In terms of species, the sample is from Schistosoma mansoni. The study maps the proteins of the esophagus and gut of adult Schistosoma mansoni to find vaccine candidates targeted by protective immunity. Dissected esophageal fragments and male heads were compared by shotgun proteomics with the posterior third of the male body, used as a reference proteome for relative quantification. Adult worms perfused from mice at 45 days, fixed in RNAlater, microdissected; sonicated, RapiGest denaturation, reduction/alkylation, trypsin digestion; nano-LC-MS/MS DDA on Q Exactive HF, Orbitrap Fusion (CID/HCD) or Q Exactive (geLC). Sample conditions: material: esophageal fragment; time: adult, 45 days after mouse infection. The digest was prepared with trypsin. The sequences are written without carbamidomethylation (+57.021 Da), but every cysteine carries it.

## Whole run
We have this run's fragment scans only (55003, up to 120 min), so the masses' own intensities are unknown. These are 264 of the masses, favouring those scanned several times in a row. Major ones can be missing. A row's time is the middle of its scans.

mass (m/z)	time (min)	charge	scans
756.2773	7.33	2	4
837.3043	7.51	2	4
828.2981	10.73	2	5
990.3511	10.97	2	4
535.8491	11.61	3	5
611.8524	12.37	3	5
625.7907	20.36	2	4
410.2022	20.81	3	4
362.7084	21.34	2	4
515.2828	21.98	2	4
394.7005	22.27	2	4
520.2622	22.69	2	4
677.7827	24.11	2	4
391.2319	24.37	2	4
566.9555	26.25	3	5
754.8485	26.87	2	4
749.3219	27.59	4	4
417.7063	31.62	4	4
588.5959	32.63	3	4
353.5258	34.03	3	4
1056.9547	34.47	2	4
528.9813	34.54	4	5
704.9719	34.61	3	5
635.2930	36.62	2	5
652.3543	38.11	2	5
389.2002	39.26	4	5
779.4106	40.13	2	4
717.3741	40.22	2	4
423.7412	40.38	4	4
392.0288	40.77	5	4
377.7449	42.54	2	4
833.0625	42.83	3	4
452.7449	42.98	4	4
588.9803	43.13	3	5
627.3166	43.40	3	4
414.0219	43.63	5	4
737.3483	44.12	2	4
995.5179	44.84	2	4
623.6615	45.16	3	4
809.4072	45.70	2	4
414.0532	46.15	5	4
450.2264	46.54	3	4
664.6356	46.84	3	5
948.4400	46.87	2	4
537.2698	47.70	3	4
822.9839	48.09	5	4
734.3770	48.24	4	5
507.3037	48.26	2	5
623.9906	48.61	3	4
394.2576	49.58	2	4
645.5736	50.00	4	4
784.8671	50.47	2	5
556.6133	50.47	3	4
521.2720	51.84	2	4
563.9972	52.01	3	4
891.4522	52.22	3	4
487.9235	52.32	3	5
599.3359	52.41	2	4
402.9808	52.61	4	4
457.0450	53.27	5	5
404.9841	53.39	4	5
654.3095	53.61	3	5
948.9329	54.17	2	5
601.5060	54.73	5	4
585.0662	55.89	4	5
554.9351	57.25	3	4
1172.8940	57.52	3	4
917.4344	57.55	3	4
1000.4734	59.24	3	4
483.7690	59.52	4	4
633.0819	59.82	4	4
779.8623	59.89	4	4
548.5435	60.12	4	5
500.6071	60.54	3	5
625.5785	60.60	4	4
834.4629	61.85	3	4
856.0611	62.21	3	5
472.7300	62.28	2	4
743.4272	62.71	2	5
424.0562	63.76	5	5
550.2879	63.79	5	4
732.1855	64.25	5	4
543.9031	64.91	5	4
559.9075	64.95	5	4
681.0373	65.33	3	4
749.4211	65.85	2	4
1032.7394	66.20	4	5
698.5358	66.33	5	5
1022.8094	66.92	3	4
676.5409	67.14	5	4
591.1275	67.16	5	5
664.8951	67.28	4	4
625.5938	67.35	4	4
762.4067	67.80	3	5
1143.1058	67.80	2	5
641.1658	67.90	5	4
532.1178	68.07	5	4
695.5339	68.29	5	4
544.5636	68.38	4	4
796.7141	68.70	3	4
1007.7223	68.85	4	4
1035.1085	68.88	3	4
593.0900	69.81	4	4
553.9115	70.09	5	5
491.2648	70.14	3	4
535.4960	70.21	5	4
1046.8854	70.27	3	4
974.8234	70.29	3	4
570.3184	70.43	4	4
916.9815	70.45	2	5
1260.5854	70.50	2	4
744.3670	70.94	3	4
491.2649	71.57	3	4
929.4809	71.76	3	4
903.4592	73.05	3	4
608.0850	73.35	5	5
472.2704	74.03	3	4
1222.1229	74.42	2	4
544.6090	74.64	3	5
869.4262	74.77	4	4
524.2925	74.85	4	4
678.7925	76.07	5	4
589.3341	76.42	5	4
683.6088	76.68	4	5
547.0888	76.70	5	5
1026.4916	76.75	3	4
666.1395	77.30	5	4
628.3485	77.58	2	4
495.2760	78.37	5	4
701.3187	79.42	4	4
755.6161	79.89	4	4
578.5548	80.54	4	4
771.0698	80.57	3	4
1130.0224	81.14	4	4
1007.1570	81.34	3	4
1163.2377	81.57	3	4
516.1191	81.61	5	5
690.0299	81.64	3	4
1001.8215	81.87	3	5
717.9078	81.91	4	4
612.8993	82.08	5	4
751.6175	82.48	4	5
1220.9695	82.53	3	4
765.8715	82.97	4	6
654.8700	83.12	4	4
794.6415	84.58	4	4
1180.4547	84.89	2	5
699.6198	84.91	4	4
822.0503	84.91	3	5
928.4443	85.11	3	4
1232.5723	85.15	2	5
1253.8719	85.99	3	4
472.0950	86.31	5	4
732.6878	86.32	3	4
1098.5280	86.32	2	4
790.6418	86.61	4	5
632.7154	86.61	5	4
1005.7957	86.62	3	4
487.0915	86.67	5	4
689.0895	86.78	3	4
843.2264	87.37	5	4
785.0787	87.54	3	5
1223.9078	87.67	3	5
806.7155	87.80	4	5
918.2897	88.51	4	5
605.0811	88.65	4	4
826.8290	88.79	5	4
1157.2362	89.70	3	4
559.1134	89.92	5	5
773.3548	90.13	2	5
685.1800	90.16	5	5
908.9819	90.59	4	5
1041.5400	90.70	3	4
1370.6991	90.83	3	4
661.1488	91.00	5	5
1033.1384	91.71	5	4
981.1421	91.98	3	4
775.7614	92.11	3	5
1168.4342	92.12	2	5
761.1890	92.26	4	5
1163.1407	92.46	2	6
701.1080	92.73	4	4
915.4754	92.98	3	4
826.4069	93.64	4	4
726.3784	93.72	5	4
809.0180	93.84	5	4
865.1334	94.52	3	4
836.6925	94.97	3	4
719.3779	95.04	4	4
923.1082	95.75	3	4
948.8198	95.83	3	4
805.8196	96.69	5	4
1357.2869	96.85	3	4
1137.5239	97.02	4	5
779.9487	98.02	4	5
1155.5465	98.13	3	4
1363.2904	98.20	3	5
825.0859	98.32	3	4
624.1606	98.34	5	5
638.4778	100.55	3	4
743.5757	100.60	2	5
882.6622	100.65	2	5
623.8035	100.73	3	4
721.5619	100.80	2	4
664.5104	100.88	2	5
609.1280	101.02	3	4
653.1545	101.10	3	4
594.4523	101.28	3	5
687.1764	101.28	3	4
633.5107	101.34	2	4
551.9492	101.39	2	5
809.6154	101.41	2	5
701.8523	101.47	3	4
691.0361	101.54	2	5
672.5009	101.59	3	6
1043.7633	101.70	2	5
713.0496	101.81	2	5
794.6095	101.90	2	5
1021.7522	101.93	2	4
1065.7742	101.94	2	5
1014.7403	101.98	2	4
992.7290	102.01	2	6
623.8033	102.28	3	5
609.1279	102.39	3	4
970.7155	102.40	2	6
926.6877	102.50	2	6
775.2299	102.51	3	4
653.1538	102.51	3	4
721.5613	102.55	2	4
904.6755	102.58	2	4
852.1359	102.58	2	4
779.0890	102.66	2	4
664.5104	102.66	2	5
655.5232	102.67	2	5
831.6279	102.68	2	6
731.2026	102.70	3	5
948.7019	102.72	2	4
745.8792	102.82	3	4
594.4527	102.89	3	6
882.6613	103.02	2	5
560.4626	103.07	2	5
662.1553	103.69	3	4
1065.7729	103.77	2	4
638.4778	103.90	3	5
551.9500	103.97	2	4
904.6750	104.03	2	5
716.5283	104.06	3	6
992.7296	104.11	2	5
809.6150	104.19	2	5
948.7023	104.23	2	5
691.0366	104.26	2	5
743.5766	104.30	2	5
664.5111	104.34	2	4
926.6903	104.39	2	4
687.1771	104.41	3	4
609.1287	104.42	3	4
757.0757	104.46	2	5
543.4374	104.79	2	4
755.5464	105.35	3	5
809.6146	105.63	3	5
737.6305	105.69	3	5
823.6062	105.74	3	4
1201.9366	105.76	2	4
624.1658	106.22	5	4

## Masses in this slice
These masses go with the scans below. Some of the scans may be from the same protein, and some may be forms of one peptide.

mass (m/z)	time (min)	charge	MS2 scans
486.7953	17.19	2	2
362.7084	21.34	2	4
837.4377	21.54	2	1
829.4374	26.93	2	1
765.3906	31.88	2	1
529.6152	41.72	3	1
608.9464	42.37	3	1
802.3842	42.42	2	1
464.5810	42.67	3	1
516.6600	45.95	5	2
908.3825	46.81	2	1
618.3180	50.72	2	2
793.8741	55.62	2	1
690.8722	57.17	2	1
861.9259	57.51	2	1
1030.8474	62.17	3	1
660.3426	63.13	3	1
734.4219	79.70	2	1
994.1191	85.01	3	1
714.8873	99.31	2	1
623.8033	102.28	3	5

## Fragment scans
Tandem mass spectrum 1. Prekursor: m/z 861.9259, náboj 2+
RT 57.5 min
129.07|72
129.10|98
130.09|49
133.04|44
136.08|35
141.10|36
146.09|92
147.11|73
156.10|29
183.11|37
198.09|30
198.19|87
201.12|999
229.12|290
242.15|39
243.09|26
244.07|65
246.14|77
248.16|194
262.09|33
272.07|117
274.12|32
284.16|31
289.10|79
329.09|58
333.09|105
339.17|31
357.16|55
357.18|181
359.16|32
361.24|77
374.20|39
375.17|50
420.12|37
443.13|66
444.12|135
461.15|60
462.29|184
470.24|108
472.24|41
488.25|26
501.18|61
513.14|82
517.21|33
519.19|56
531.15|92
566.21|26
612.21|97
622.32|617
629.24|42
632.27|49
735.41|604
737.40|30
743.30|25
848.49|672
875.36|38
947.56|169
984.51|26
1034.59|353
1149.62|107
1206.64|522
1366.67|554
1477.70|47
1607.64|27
Fragment matches:
129.10 → y(1)-H2O
130.09 → y(1)-NH3
133.04 → Imm-C(cam)
147.11 → y(1)
201.12 → a(2)
229.12 → b(2)
242.15 → IQ internal
244.07 → CT-H2O internal
248.16 → y(2)
262.09 → CT internal
274.12 → IC internal
289.10 → QC internal
333.09 → CGD internal
339.17 → b(3)-H2O
357.16 → ICT-H2O internal
357.18 → b(3)
359.16 → GDSV internal
361.24 → y(3)
375.17 → ICT internal
420.12 → CGDS internal
461.15 → QCGD internal
462.29 → y(4)
488.25 → IICT internal
517.21 → b(4)
622.32 → y(5)
735.41 → y(6)
848.49 → y(7)
875.36 → b(8)
947.56 → y(8)
1034.59 → y(9)
1149.62 → y(10)
1206.64 → y(11)
1366.67 → y(12)
1477.70 → y(13)-NH3
Peptide candidates: {"DIQCGDSVIICTITK": 0.99}
Source protein: Proteasome subunit beta (G4VAQ6)

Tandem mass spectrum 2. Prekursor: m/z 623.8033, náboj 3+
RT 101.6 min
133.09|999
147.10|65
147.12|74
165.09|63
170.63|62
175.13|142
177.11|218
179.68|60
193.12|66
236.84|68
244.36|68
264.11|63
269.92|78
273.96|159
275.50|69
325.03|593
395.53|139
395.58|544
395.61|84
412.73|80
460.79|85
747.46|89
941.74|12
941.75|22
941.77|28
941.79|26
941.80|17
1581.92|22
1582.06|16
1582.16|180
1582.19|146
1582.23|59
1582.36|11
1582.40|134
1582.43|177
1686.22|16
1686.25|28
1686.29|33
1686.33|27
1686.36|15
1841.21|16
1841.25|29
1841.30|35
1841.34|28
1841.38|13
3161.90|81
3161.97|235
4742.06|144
Fragment matches: none made
Peptide candidates: unidentified

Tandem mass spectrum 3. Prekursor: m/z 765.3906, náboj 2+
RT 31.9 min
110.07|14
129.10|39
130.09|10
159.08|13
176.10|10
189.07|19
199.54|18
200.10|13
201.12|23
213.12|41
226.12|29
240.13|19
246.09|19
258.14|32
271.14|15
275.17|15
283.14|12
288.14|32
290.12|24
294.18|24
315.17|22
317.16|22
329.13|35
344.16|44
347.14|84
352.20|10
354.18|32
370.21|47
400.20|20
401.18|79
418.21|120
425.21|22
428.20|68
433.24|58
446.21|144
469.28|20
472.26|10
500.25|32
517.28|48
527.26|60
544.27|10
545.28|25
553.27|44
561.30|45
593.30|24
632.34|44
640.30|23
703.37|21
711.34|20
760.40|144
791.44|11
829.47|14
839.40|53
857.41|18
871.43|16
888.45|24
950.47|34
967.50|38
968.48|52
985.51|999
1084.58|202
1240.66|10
Fragment matches:
129.10 → y(1)-H2O
130.09 → y(1)-NH3
159.08 → b(2)
189.07 → GM internal
200.10 → AQ internal
226.12 → PQ internal
246.09 → GMG internal
258.14 → y(2)-NH3
271.14 → AAQ internal
275.17 → y(2)
283.14 → PQG internal
288.14 → MGV internal
290.12 → b(3)
329.13 → b(4)-H2O
347.14 → b(4)
354.18 → PQGA internal
418.21 → a(5)
425.21 → PQGAA internal
428.20 → b(5)-H2O
433.24 → y(4)
446.21 → b(5)
517.28 → a(6)
527.26 → b(6)-H2O
544.27 → y(5)-NH3
545.28 → b(6)
553.27 → PQGAAQ internal
561.30 → y(5)
632.34 → y(6)
703.37 → y(7)
760.40 → y(8)
871.43 → y(9)-NH3
888.45 → y(9)
967.50 → y(10)-H2O
968.48 → y(10)-NH3
985.51 → y(10)
1084.58 → y(11)
1240.66 → y(13)
Peptide candidates: {"TGMGVVPQGAAQSAQK": 0.99}
Source protein: SRP40_C domain-containing protein (A0A5K4EKH2)

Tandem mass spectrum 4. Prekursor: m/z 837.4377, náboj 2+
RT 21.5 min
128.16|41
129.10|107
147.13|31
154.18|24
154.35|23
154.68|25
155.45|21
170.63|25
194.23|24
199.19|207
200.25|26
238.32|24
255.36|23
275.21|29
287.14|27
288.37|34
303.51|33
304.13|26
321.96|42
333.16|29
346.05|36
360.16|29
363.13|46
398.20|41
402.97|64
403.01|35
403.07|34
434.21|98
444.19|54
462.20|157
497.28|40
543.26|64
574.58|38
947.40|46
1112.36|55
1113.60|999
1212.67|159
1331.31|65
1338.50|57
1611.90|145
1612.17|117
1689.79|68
Fragment matches:
129.10 → y(1)-H2O
275.21 → y(2)
287.14 → AQS internal
304.13 → M(+15.99)GV internal
363.13 → b(4)
398.20 → b(5)-CH4SO
434.21 → a(5)
444.19 → b(5)-H2O
462.20 → b(5)
497.28 → b(6)-CH4SO
543.26 → b(6)-H2O
1113.60 → y(11)
1212.67 → y(12)
Peptide candidates: {"TGM(+15.99)GVVPQGAAQSAQKK": 0.90}
Source protein: SRP40_C domain-containing protein (A0A5K4EKH2)

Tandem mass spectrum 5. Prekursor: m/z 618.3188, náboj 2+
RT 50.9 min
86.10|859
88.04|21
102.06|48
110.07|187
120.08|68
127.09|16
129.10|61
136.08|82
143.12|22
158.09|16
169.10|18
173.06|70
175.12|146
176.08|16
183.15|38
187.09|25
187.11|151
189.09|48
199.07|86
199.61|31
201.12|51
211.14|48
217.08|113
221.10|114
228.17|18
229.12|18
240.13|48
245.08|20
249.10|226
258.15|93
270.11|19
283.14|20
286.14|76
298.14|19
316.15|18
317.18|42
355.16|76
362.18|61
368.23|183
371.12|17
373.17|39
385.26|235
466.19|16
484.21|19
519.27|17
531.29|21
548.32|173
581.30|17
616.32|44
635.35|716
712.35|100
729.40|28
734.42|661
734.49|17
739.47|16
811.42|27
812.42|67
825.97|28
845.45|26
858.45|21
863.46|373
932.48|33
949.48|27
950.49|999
Fragment matches:
86.10 → Imm-L/I
88.04 → a(1)
102.06 → Imm-E
136.08 → Imm-Y
158.09 → y(1)-NH3
169.10 → VS-H2O internal
173.06 → b(2)
175.12 → y(1)
183.15 → PL-CO internal
187.11 → VS internal
189.09 → SE-CO internal
199.07 → SE-H2O internal
201.12 → LS internal
211.14 → PL internal
217.08 → SE internal
229.12 → EV internal
258.15 → a(3)
286.14 → b(3)
298.14 → SEV-H2O internal
316.15 → SEV internal
355.16 → b(4)-H2O
368.23 → y(3)-NH3
373.17 → b(4)
385.26 → y(3)
484.21 → b(5)-H2O
531.29 → y(4)-NH3
548.32 → y(4)
635.35 → y(5)
734.42 → y(6)
845.45 → y(7)-H2O
863.46 → y(7)
932.48 → y(8)-H2O
950.49 → y(8)
Peptide candidates: {"DGLSEVSYPLR": 0.99}
Source protein: Proteasome subunit beta (G4VAQ6)

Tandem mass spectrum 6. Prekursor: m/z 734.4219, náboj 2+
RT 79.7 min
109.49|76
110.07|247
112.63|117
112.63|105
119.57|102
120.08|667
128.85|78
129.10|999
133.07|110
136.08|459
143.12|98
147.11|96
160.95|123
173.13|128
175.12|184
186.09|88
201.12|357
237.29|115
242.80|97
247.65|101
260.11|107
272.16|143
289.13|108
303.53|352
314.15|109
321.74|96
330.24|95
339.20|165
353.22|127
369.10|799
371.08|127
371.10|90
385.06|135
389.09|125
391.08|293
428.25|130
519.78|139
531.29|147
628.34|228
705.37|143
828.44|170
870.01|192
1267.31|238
Fragment matches: none made
Peptide candidates: unassigned

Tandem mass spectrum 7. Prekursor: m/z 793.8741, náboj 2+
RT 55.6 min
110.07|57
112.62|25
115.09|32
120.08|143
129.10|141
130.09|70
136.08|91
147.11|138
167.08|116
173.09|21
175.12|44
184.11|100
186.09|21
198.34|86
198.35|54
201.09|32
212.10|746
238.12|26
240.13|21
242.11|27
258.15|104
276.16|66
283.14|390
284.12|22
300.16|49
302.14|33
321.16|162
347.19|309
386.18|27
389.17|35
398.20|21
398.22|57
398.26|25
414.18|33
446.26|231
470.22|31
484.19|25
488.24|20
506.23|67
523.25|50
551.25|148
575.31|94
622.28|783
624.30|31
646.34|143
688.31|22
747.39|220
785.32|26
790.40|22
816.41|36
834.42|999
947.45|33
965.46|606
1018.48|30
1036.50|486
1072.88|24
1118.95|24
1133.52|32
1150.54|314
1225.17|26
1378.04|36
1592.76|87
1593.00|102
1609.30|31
Fragment matches:
129.10 → y(1)-H2O
130.09 → y(1)-NH3
147.11 → y(1)
173.09 → TA internal
184.11 → PN-CO internal
186.09 → NA internal
201.09 → AE internal
212.10 → PN internal
258.15 → y(2)-H2O
276.16 → y(2)
283.14 → PNA internal
284.12 → TAE-H2O internal
300.16 → AEV internal
302.14 → TAE internal
347.19 → y(3)
389.17 → STAE internal
414.18 → PNAM internal
446.26 → y(4)
523.25 → a(5)
551.25 → b(5)
575.31 → y(5)
622.28 → b(6)
624.30 → y(12)++
646.34 → y(6)
747.39 → y(7)
816.41 → y(8)-H2O
834.42 → y(8)
947.45 → y(9)-H2O
965.46 → y(9)
1018.48 → y(10)-H2O
1036.50 → y(10)
1133.52 → y(11)-NH3
1150.54 → y(11)
Peptide candidates: {"(-17.03)-QDLPNAMSTAEVAEK": 0.99}
Source protein: ADP-ribosylation factor (G4VDJ6)

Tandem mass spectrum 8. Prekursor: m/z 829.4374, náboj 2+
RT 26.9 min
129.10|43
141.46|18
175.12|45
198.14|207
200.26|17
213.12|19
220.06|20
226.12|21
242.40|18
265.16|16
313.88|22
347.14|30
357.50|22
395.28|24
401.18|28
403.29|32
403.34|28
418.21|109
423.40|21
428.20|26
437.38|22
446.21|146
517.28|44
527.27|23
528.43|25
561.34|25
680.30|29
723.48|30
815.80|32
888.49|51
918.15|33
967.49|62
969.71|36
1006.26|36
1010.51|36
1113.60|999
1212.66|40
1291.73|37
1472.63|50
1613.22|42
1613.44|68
Relative to scan 4, this peptide measures about 16.00 Da lighter. Shared peaks include that scan's y(11) and y(12). Shifted by that mass: that scan's b(4) to 347.14, b(5) to 446.21.
Fragment matches:
129.10 → y(1)-H2O
226.12 → PQ internal
347.14 → b(4)
418.21 → a(5)
428.20 → b(5)-H2O
446.21 → b(5)
527.27 → b(6)-H2O
561.34 → y(5)
888.49 → y(9)
1113.60 → y(11)
1212.66 → y(12)
Peptide candidates: {"TGMGVVPQGAAQSAQKK": 0.90}
Source protein: SRP40_C domain-containing protein (A0A5K4EKH2)

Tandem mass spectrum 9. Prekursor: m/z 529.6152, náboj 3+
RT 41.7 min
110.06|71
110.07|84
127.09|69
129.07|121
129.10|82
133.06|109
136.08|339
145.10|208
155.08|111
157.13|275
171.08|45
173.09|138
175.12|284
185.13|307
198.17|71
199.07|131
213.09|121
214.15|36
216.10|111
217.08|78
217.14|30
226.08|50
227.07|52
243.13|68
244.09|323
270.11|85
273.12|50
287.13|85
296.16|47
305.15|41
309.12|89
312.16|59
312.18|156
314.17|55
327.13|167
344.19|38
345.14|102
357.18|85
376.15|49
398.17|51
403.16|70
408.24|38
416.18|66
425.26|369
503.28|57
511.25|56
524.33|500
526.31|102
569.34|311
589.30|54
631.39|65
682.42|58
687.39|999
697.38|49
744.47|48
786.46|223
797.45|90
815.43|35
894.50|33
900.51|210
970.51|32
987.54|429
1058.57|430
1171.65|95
Fragment matches:
110.07 → Imm-H
136.08 → Imm-Y
145.10 → a(2)
155.08 → b(2)-H2O
157.13 → LA-CO internal
173.09 → b(2)
175.12 → y(1)
185.13 → LA internal
199.07 → TD-H2O internal
216.10 → DQ-CO internal
217.08 → TD internal
244.09 → DQ internal
270.11 → b(3)-H2O
273.12 → ASN internal
312.18 → y(2)
327.13 → TDQ-H2O internal
345.14 → TDQ internal
357.18 → DQL internal
398.17 → b(4)-H2O
408.24 → y(3)-NH3
416.18 → b(4)
425.26 → y(3)
511.25 → b(5)-H2O
524.33 → y(4)
687.39 → y(5)
786.46 → y(6)
900.51 → y(7)
970.51 → y(8)-NH3
987.54 → y(8)
1058.57 → y(9)
1171.65 → y(10)
Peptide candidates: {"ATDQLASNVYVLHR": 0.99}
Source protein: peptidylamidoglycolate lyase (C0L926)

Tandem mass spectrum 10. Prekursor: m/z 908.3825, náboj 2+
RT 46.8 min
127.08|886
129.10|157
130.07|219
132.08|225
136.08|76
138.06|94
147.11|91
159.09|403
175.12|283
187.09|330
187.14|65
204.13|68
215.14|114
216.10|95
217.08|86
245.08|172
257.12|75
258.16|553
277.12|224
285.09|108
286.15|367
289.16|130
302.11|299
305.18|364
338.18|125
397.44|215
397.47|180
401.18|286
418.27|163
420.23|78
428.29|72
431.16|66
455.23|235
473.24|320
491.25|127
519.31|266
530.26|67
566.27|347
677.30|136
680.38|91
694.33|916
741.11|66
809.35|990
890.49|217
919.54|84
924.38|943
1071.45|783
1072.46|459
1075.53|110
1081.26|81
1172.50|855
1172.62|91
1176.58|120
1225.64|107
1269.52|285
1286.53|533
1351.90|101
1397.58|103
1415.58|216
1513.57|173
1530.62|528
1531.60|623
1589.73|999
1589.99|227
Fragment matches:
136.08 → Imm-Y
159.09 → Imm-W
175.12 → y(1)
216.10 → NT internal
217.08 → DE-CO internal
245.08 → DE internal
258.16 → a(2)
286.15 → b(2)
302.11 → WD internal
338.18 → y(2)
401.18 → b(3)
431.16 → WDE internal
566.27 → y(4)
677.30 → y(5)-NH3
694.33 → y(5)
809.35 → y(6)
924.38 → y(7)
1071.45 → y(8)
1172.50 → y(9)
1269.52 → y(10)-NH3
1286.53 → y(10)
1397.58 → y(11)-H2O
1415.58 → y(11)
1513.57 → y(12)-NH3
1530.62 → y(12)
Peptide candidates: {"VWDENTFDDQNNYR": 0.99}
Source protein: peptidylamidoglycolate lyase (C0L926)

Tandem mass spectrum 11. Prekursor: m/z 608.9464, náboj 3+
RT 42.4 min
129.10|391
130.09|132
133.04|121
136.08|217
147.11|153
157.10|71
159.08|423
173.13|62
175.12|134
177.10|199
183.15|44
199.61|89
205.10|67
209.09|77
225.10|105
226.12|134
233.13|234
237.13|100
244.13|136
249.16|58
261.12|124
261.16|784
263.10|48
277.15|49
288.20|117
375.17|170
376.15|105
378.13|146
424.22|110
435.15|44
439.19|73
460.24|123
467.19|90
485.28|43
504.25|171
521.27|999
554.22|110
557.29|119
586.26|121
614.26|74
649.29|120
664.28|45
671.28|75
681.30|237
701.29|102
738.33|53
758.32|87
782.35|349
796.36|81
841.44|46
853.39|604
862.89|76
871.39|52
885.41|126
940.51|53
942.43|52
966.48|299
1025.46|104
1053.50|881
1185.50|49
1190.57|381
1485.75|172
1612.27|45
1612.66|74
Fragment matches:
129.10 → y(1)-H2O
130.09 → y(1)-NH3
133.04 → Imm-C(cam)
136.08 → Imm-Y
147.11 → y(1)
159.08 → b(2)
177.10 → GF-CO internal
205.10 → GF internal
225.10 → HS internal
233.13 → PY-CO internal
237.13 → VH internal
244.13 → y(2)-NH3
261.12 → PY internal
261.16 → y(2)
263.10 → FD internal
375.17 → PYN internal
378.13 → FDD internal
424.22 → y(3)
435.15 → GFDD internal
439.19 → DVHS internal
467.19 → DDVH internal
504.25 → y(4)-NH3
521.27 → y(4)
664.28 → y(5)-NH3
681.30 → y(5)
782.35 → y(6)
853.39 → y(7)
966.48 → y(8)
1025.46 → b(10)-H2O
1053.50 → y(9)
1190.57 → y(10)
Peptide candidates: {"TGFDDVHSIATCPYNK": 0.99}
Source protein: peptidylamidoglycolate lyase (C0L926)

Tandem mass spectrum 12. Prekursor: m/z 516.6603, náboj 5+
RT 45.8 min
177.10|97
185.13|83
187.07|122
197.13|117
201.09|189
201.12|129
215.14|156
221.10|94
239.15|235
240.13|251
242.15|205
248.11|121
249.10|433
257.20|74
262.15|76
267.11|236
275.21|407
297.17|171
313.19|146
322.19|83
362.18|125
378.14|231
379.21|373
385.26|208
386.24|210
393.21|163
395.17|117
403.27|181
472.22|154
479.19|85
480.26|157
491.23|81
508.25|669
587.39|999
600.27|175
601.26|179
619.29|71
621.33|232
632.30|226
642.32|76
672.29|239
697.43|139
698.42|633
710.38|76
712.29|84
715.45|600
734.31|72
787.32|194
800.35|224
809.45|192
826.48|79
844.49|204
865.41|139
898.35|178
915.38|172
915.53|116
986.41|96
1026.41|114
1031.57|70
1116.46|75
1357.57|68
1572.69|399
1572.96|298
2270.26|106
Fragment matches: none made
Peptide candidates: not identified

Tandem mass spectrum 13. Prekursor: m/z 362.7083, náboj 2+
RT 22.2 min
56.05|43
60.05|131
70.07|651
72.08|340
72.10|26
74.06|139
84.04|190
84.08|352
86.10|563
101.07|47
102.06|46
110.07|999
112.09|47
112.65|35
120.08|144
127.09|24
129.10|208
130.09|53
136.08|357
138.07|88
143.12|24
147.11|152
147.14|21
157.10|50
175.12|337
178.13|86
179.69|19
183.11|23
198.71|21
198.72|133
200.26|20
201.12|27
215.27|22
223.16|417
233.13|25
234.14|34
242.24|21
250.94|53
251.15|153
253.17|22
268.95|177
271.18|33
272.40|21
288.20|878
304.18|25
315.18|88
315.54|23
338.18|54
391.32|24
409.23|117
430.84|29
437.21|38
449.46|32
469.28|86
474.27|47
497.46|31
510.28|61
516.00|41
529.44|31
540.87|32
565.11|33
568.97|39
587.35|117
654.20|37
Fragment matches: none made
Peptide candidates: unknown

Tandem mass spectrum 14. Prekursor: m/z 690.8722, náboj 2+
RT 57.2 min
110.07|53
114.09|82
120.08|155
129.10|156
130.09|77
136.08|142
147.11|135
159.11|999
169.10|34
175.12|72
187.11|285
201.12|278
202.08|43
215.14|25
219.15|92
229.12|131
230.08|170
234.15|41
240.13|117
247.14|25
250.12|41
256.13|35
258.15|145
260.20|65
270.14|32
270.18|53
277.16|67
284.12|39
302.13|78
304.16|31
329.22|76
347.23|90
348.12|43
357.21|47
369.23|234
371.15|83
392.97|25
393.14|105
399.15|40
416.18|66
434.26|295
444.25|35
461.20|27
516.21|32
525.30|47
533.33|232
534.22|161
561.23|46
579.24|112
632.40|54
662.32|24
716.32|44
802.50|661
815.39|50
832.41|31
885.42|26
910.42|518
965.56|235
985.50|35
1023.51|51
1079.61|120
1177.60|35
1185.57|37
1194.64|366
Fragment matches:
129.10 → y(1)-H2O
130.09 → y(1)-NH3
136.08 → Imm-Y
147.11 → y(1)
159.11 → a(2)
169.10 → b(2)-H2O
187.11 → b(2)
201.12 → SI internal
202.08 → DN-CO internal
230.08 → DN internal
260.20 → y(2)
270.18 → LGV internal
277.16 → YL internal
284.12 → b(3)-H2O
302.13 → b(3)
329.22 → y(3)-H2O
347.23 → y(3)
393.14 → DNY internal
399.15 → b(4)-NH3
416.18 → b(4)
434.26 → y(4)
533.33 → y(5)
561.23 → b(5)-H2O
579.24 → b(5)
632.40 → y(6)
802.50 → y(8)
965.56 → y(9)
1079.61 → y(10)
1177.60 → y(11)-NH3
1194.64 → y(11)
Peptide candidates: {"SVDNYLGVVSSIK": 0.99}
Source protein: peptidylamidoglycolate lyase (C0L926)
Looks chimeric with: DLVESVNQAEGIVHDTESK (3+), giving b(2) 229.12, y(2) 234.15, y(6) 716.32, y(7) 815.39, y(9) 985.50, y(11) 1185.57

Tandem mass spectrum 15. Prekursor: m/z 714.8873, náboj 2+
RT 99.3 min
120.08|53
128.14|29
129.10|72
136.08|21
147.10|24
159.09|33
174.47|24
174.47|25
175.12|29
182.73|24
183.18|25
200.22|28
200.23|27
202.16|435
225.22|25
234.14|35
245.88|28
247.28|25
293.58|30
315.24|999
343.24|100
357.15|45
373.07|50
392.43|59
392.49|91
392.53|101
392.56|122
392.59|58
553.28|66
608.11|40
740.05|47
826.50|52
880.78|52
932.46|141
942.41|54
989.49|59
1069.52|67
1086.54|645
Fragment matches: none made
Peptide candidates: not identified

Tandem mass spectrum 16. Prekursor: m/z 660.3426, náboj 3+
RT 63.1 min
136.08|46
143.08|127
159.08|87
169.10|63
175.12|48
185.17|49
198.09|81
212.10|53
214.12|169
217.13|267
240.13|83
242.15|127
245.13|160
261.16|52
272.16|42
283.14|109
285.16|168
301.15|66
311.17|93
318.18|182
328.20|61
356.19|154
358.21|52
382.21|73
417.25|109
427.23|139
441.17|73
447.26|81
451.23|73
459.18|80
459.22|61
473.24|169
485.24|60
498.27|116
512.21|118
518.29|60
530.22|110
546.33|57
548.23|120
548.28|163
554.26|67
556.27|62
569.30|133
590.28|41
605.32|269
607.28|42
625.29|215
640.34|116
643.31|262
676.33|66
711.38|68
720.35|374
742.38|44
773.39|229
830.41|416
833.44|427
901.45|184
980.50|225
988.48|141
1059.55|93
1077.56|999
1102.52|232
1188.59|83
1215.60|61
Fragment matches:
159.08 → b(2)
198.09 → b(3)-H2O
217.13 → PF-CO internal
242.15 → LQ internal
245.13 → PF internal
261.16 → y(2)
272.16 → SAI internal
301.15 → y(3)-NH3
318.18 → y(3)
358.21 → PFL internal
417.25 → y(4)
459.18 → b(6)-H2O
473.24 → PFLD internal
518.29 → y(5)
530.22 → b(7)-H2O
548.23 → b(7)
605.32 → y(6)
643.31 → b(8)-H2O
720.35 → y(7)
833.44 → y(8)
980.50 → y(9)
1059.55 → y(10)-H2O
1077.56 → y(10)
1188.59 → y(11)-NH3
Peptide candidates: {"ASGSSSAILQPFLDSTVGNK": 0.99}
Source protein: Proteasome subunit beta (G4VAQ6)

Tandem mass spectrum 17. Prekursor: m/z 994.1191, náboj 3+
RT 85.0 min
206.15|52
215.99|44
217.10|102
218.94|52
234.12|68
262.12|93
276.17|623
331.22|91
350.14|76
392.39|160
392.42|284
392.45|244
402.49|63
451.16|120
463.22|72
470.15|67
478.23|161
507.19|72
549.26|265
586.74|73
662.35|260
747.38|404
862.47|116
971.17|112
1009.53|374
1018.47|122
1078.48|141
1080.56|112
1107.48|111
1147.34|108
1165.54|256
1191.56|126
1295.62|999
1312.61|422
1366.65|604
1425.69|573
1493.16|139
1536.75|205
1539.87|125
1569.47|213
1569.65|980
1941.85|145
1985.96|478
Fragment matches:
276.17 → y(2)
350.14 → DFS internal
451.16 → b(3)
463.22 → DFSL internal
478.23 → y(4)
549.26 → y(5)
662.35 → y(6)
862.47 → y(8)
1009.53 → y(9)
1295.62 → y(12)
1366.65 → y(13)
1536.75 → y(15)
Peptide candidates: {"(+42.01)-M(+15.99)FNPYSSNGGTVMGIAGNDFSLIASDTR": 0.90}
Source protein: Proteasome subunit beta (G4VAQ6)

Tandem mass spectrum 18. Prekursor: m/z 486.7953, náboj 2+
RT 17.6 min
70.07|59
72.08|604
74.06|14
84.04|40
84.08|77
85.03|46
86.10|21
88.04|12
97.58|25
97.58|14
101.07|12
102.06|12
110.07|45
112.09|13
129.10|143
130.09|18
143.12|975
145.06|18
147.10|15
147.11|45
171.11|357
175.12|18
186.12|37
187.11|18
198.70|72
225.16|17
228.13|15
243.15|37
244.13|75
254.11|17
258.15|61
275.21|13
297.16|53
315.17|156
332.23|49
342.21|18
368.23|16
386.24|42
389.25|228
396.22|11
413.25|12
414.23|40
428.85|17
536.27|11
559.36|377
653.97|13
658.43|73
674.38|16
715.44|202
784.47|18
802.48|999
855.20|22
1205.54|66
Fragment matches:
72.08 → Imm-V
84.08 → Imm-K-NH3
129.10 → y(1)-H2O
130.09 → y(1)-NH3
143.12 → a(2)
145.06 → SG internal
147.11 → y(1)
171.11 → b(2)
186.12 → GK internal
187.11 → VS internal
228.13 → GVA internal
243.15 → GGK internal
244.13 → VSG internal
258.15 → b(3)
275.21 → y(2)
297.16 → b(4)-H2O
315.17 → b(4)
332.23 → y(3)
342.21 → VGGK internal
386.24 → a(5)
389.25 → y(4)
396.22 → b(5)-H2O
414.23 → b(5)
559.36 → y(6)
658.43 → y(7)
715.44 → y(8)
784.47 → y(9)-H2O
802.48 → y(9)
Peptide candidates: {"AVSGVAVGGKK": 0.99}
Source protein: SRP40_C domain-containing protein (A0A5K4EKH2)

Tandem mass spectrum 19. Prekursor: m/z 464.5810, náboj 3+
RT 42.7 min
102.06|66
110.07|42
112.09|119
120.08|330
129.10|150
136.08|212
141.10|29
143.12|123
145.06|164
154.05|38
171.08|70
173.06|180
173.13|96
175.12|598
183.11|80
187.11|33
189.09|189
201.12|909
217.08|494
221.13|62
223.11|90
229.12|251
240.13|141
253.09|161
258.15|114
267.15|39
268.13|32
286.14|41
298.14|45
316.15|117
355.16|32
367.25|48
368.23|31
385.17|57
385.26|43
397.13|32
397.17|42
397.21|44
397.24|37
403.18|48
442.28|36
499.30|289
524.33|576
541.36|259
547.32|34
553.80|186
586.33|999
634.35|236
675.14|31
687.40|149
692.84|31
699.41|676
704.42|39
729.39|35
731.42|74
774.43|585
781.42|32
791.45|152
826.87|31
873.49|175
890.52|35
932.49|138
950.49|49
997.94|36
Against scan 5, the neutral mass is about 156.10 Da heavier. Shared peaks include scan 5's b(2), b(3) and y(1). Shifted by that mass: scan 5's y(3) to 541.36 (y(4) here), y(4) to 704.42 (y(5) here), y(5) to 791.45 (y(6) here), y(6) to 890.52 (y(7) here).
Fragment matches:
102.06 → Imm-E
112.09 → Imm-R-NH3
136.08 → Imm-Y
145.06 → a(2)
173.06 → b(2)
175.12 → y(1)
258.15 → a(3)
268.13 → b(3)-H2O
286.14 → b(3)
298.14 → SEV-H2O internal
316.15 → SEV internal
355.16 → b(4)-H2O
367.25 → PLR internal
403.18 → SEVS internal
524.33 → y(4)-NH3
541.36 → y(4)
553.80 → y(9)++
687.40 → y(5)-NH3
704.42 → y(5)
774.43 → y(6)-NH3
791.45 → y(6)
873.49 → y(7)-NH3
890.52 → y(7)
Peptide candidates: {"DGLSEVSYPLRR": 0.99}
Source protein: Proteasome subunit beta (G4VAQ6)
Looks chimeric with: DIISGGPIR (2+), giving b(2) 229.12, y(3) 385.26, y(4) 442.28, y(5) 499.30, y(6) 586.33, y(7) 699.41

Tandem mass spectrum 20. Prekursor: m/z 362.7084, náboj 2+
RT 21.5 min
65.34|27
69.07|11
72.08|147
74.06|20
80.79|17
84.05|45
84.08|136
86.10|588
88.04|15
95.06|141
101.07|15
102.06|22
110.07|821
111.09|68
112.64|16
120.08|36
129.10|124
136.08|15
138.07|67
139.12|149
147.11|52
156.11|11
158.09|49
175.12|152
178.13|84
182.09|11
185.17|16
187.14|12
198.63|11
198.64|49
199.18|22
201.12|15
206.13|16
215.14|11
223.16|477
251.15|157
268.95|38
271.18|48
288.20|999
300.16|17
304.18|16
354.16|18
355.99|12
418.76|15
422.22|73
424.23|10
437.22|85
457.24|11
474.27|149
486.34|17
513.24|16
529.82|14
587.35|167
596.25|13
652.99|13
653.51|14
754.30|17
Fragment matches: none made
Peptide candidates: unknown

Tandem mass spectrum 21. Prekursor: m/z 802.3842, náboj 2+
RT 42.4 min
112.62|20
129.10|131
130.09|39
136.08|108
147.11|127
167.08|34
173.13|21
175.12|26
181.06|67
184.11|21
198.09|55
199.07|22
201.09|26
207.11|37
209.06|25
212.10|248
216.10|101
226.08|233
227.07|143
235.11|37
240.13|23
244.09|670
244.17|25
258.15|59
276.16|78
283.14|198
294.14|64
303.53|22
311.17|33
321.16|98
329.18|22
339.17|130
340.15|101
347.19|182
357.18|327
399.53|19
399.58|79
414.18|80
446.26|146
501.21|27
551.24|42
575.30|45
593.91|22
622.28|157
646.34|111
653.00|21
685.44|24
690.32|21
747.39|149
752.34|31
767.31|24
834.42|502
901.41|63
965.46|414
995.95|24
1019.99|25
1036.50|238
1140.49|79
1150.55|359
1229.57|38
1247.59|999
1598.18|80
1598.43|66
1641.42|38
Against scan 7, this peptide measures about 17.02 Da heavier. The peaks in common include that scan's y(4), y(5), y(6), y(7), y(8), y(9), y(10) and y(11).
Fragment matches:
129.10 → y(1)-H2O
130.09 → y(1)-NH3
147.11 → y(1)
184.11 → PN-CO internal
201.09 → AE internal
212.10 → PN internal
216.10 → a(2)
226.08 → b(2)-H2O
227.07 → b(2)-NH3
244.09 → b(2)
258.15 → y(2)-H2O
276.16 → y(2)
283.14 → PNA internal
329.18 → a(3)
339.17 → b(3)-H2O
340.15 → b(3)-NH3
347.19 → y(3)
357.18 → b(3)
414.18 → PNAM internal
446.26 → y(4)
501.21 → PNAMS internal
551.24 → b(5)-NH3
575.30 → y(5)
622.28 → b(6)-NH3
646.34 → y(6)
747.39 → y(7)
752.34 → b(7)-H2O
834.42 → y(8)
965.46 → y(9)
1036.50 → y(10)
1140.49 → b(11)-H2O
1150.55 → y(11)
1247.59 → y(12)
Peptide candidates: {"QDLPNAMSTAEVAEK": 0.99}
Source protein: ADP-ribosylation factor (G4VDJ6)

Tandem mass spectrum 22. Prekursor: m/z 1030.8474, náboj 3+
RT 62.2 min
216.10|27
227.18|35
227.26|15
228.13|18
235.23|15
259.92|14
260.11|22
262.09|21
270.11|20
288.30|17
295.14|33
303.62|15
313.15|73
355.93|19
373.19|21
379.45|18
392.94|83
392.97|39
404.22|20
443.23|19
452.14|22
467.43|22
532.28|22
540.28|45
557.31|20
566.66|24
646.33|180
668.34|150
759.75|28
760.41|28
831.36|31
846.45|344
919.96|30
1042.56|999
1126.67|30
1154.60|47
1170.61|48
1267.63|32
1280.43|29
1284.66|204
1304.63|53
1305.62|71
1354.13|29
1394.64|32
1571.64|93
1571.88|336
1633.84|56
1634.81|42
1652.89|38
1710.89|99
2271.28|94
Fragment matches:
216.10 → NT internal
228.13 → NL internal
260.11 → CV internal
262.09 → TC internal
295.14 → PSQ-H2O internal
313.15 → PSQ internal
373.19 → CVL internal
404.22 → y(3)
443.23 → NTNL internal
532.28 → y(4)
540.28 → PSQLN internal
646.33 → y(5)
668.34 → PSQLNQ internal
846.45 → y(7)
1042.56 → y(9)
1170.61 → y(10)
1267.63 → y(11)-NH3
1284.66 → y(11)
Peptide candidates: {"GTTCVLFCNTNLPSQLNQPVSLNQTQR": 0.90}
Source protein: peptidylamidoglycolate lyase (C0L926)

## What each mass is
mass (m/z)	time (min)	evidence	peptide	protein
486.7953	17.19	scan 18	AVSGVAVGGKK	SRP40_C domain-containing protein (A0A5K4EKH2)
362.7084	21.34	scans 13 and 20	unlabelled	-
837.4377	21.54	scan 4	TGM(+15.99)GVVPQGAAQSAQKK	SRP40_C domain-containing protein (A0A5K4EKH2)
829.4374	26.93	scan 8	TGMGVVPQGAAQSAQKK	SRP40_C domain-containing protein (A0A5K4EKH2)
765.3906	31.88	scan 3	TGMGVVPQGAAQSAQK	SRP40_C domain-containing protein (A0A5K4EKH2)
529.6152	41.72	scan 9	ATDQLASNVYVLHR	peptidylamidoglycolate lyase (C0L926)
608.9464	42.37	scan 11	TGFDDVHSIATCPYNK	peptidylamidoglycolate lyase (C0L926)
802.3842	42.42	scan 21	QDLPNAMSTAEVAEK	ADP-ribosylation factor (G4VDJ6)
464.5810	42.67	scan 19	DGLSEVSYPLRR	Proteasome subunit beta (G4VAQ6)
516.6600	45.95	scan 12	unlabelled	-
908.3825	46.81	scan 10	VWDENTFDDQNNYR	peptidylamidoglycolate lyase (C0L926)
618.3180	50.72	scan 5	DGLSEVSYPLR	Proteasome subunit beta (G4VAQ6)
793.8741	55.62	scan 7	(-17.03)-QDLPNAMSTAEVAEK	ADP-ribosylation factor (G4VDJ6)
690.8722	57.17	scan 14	SVDNYLGVVSSIK	peptidylamidoglycolate lyase (C0L926)
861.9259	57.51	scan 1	DIQCGDSVIICTITK	Proteasome subunit beta (G4VAQ6)
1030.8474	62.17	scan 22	GTTCVLFCNTNLPSQLNQPVSLNQTQR	peptidylamidoglycolate lyase (C0L926)
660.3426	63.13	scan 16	ASGSSSAILQPFLDSTVGNK	Proteasome subunit beta (G4VAQ6)
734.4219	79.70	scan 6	unlabelled	-
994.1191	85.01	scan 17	(+42.01)-M(+15.99)FNPYSSNGGTVMGIAGNDFSLIASDTR	Proteasome subunit beta (G4VAQ6)
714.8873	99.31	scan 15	unlabelled	-
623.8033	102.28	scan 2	likely a PEG-type polymer or detergent, one of a series 44.026 Da apart in neutral mass	-

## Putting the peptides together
- Scans 1, 5, 16, 17 and 19: 5 peptides of Proteasome subunit beta (G4VAQ6). These scans cover residues 1-28, 137-156 and 185-211 of its 212 residues.
- Scans 3, 4, 8 and 18: 3 peptides of SRP40_C domain-containing protein (A0A5K4EKH2). These scans cover residues 51-61 and 97-113 of its 604 residues.
- Scans 9, 10, 11, 14 and 22: 5 peptides of peptidylamidoglycolate lyase (C0L926). These scans cover residues 57-83, 87-100 and 336-378 of its 412 residues.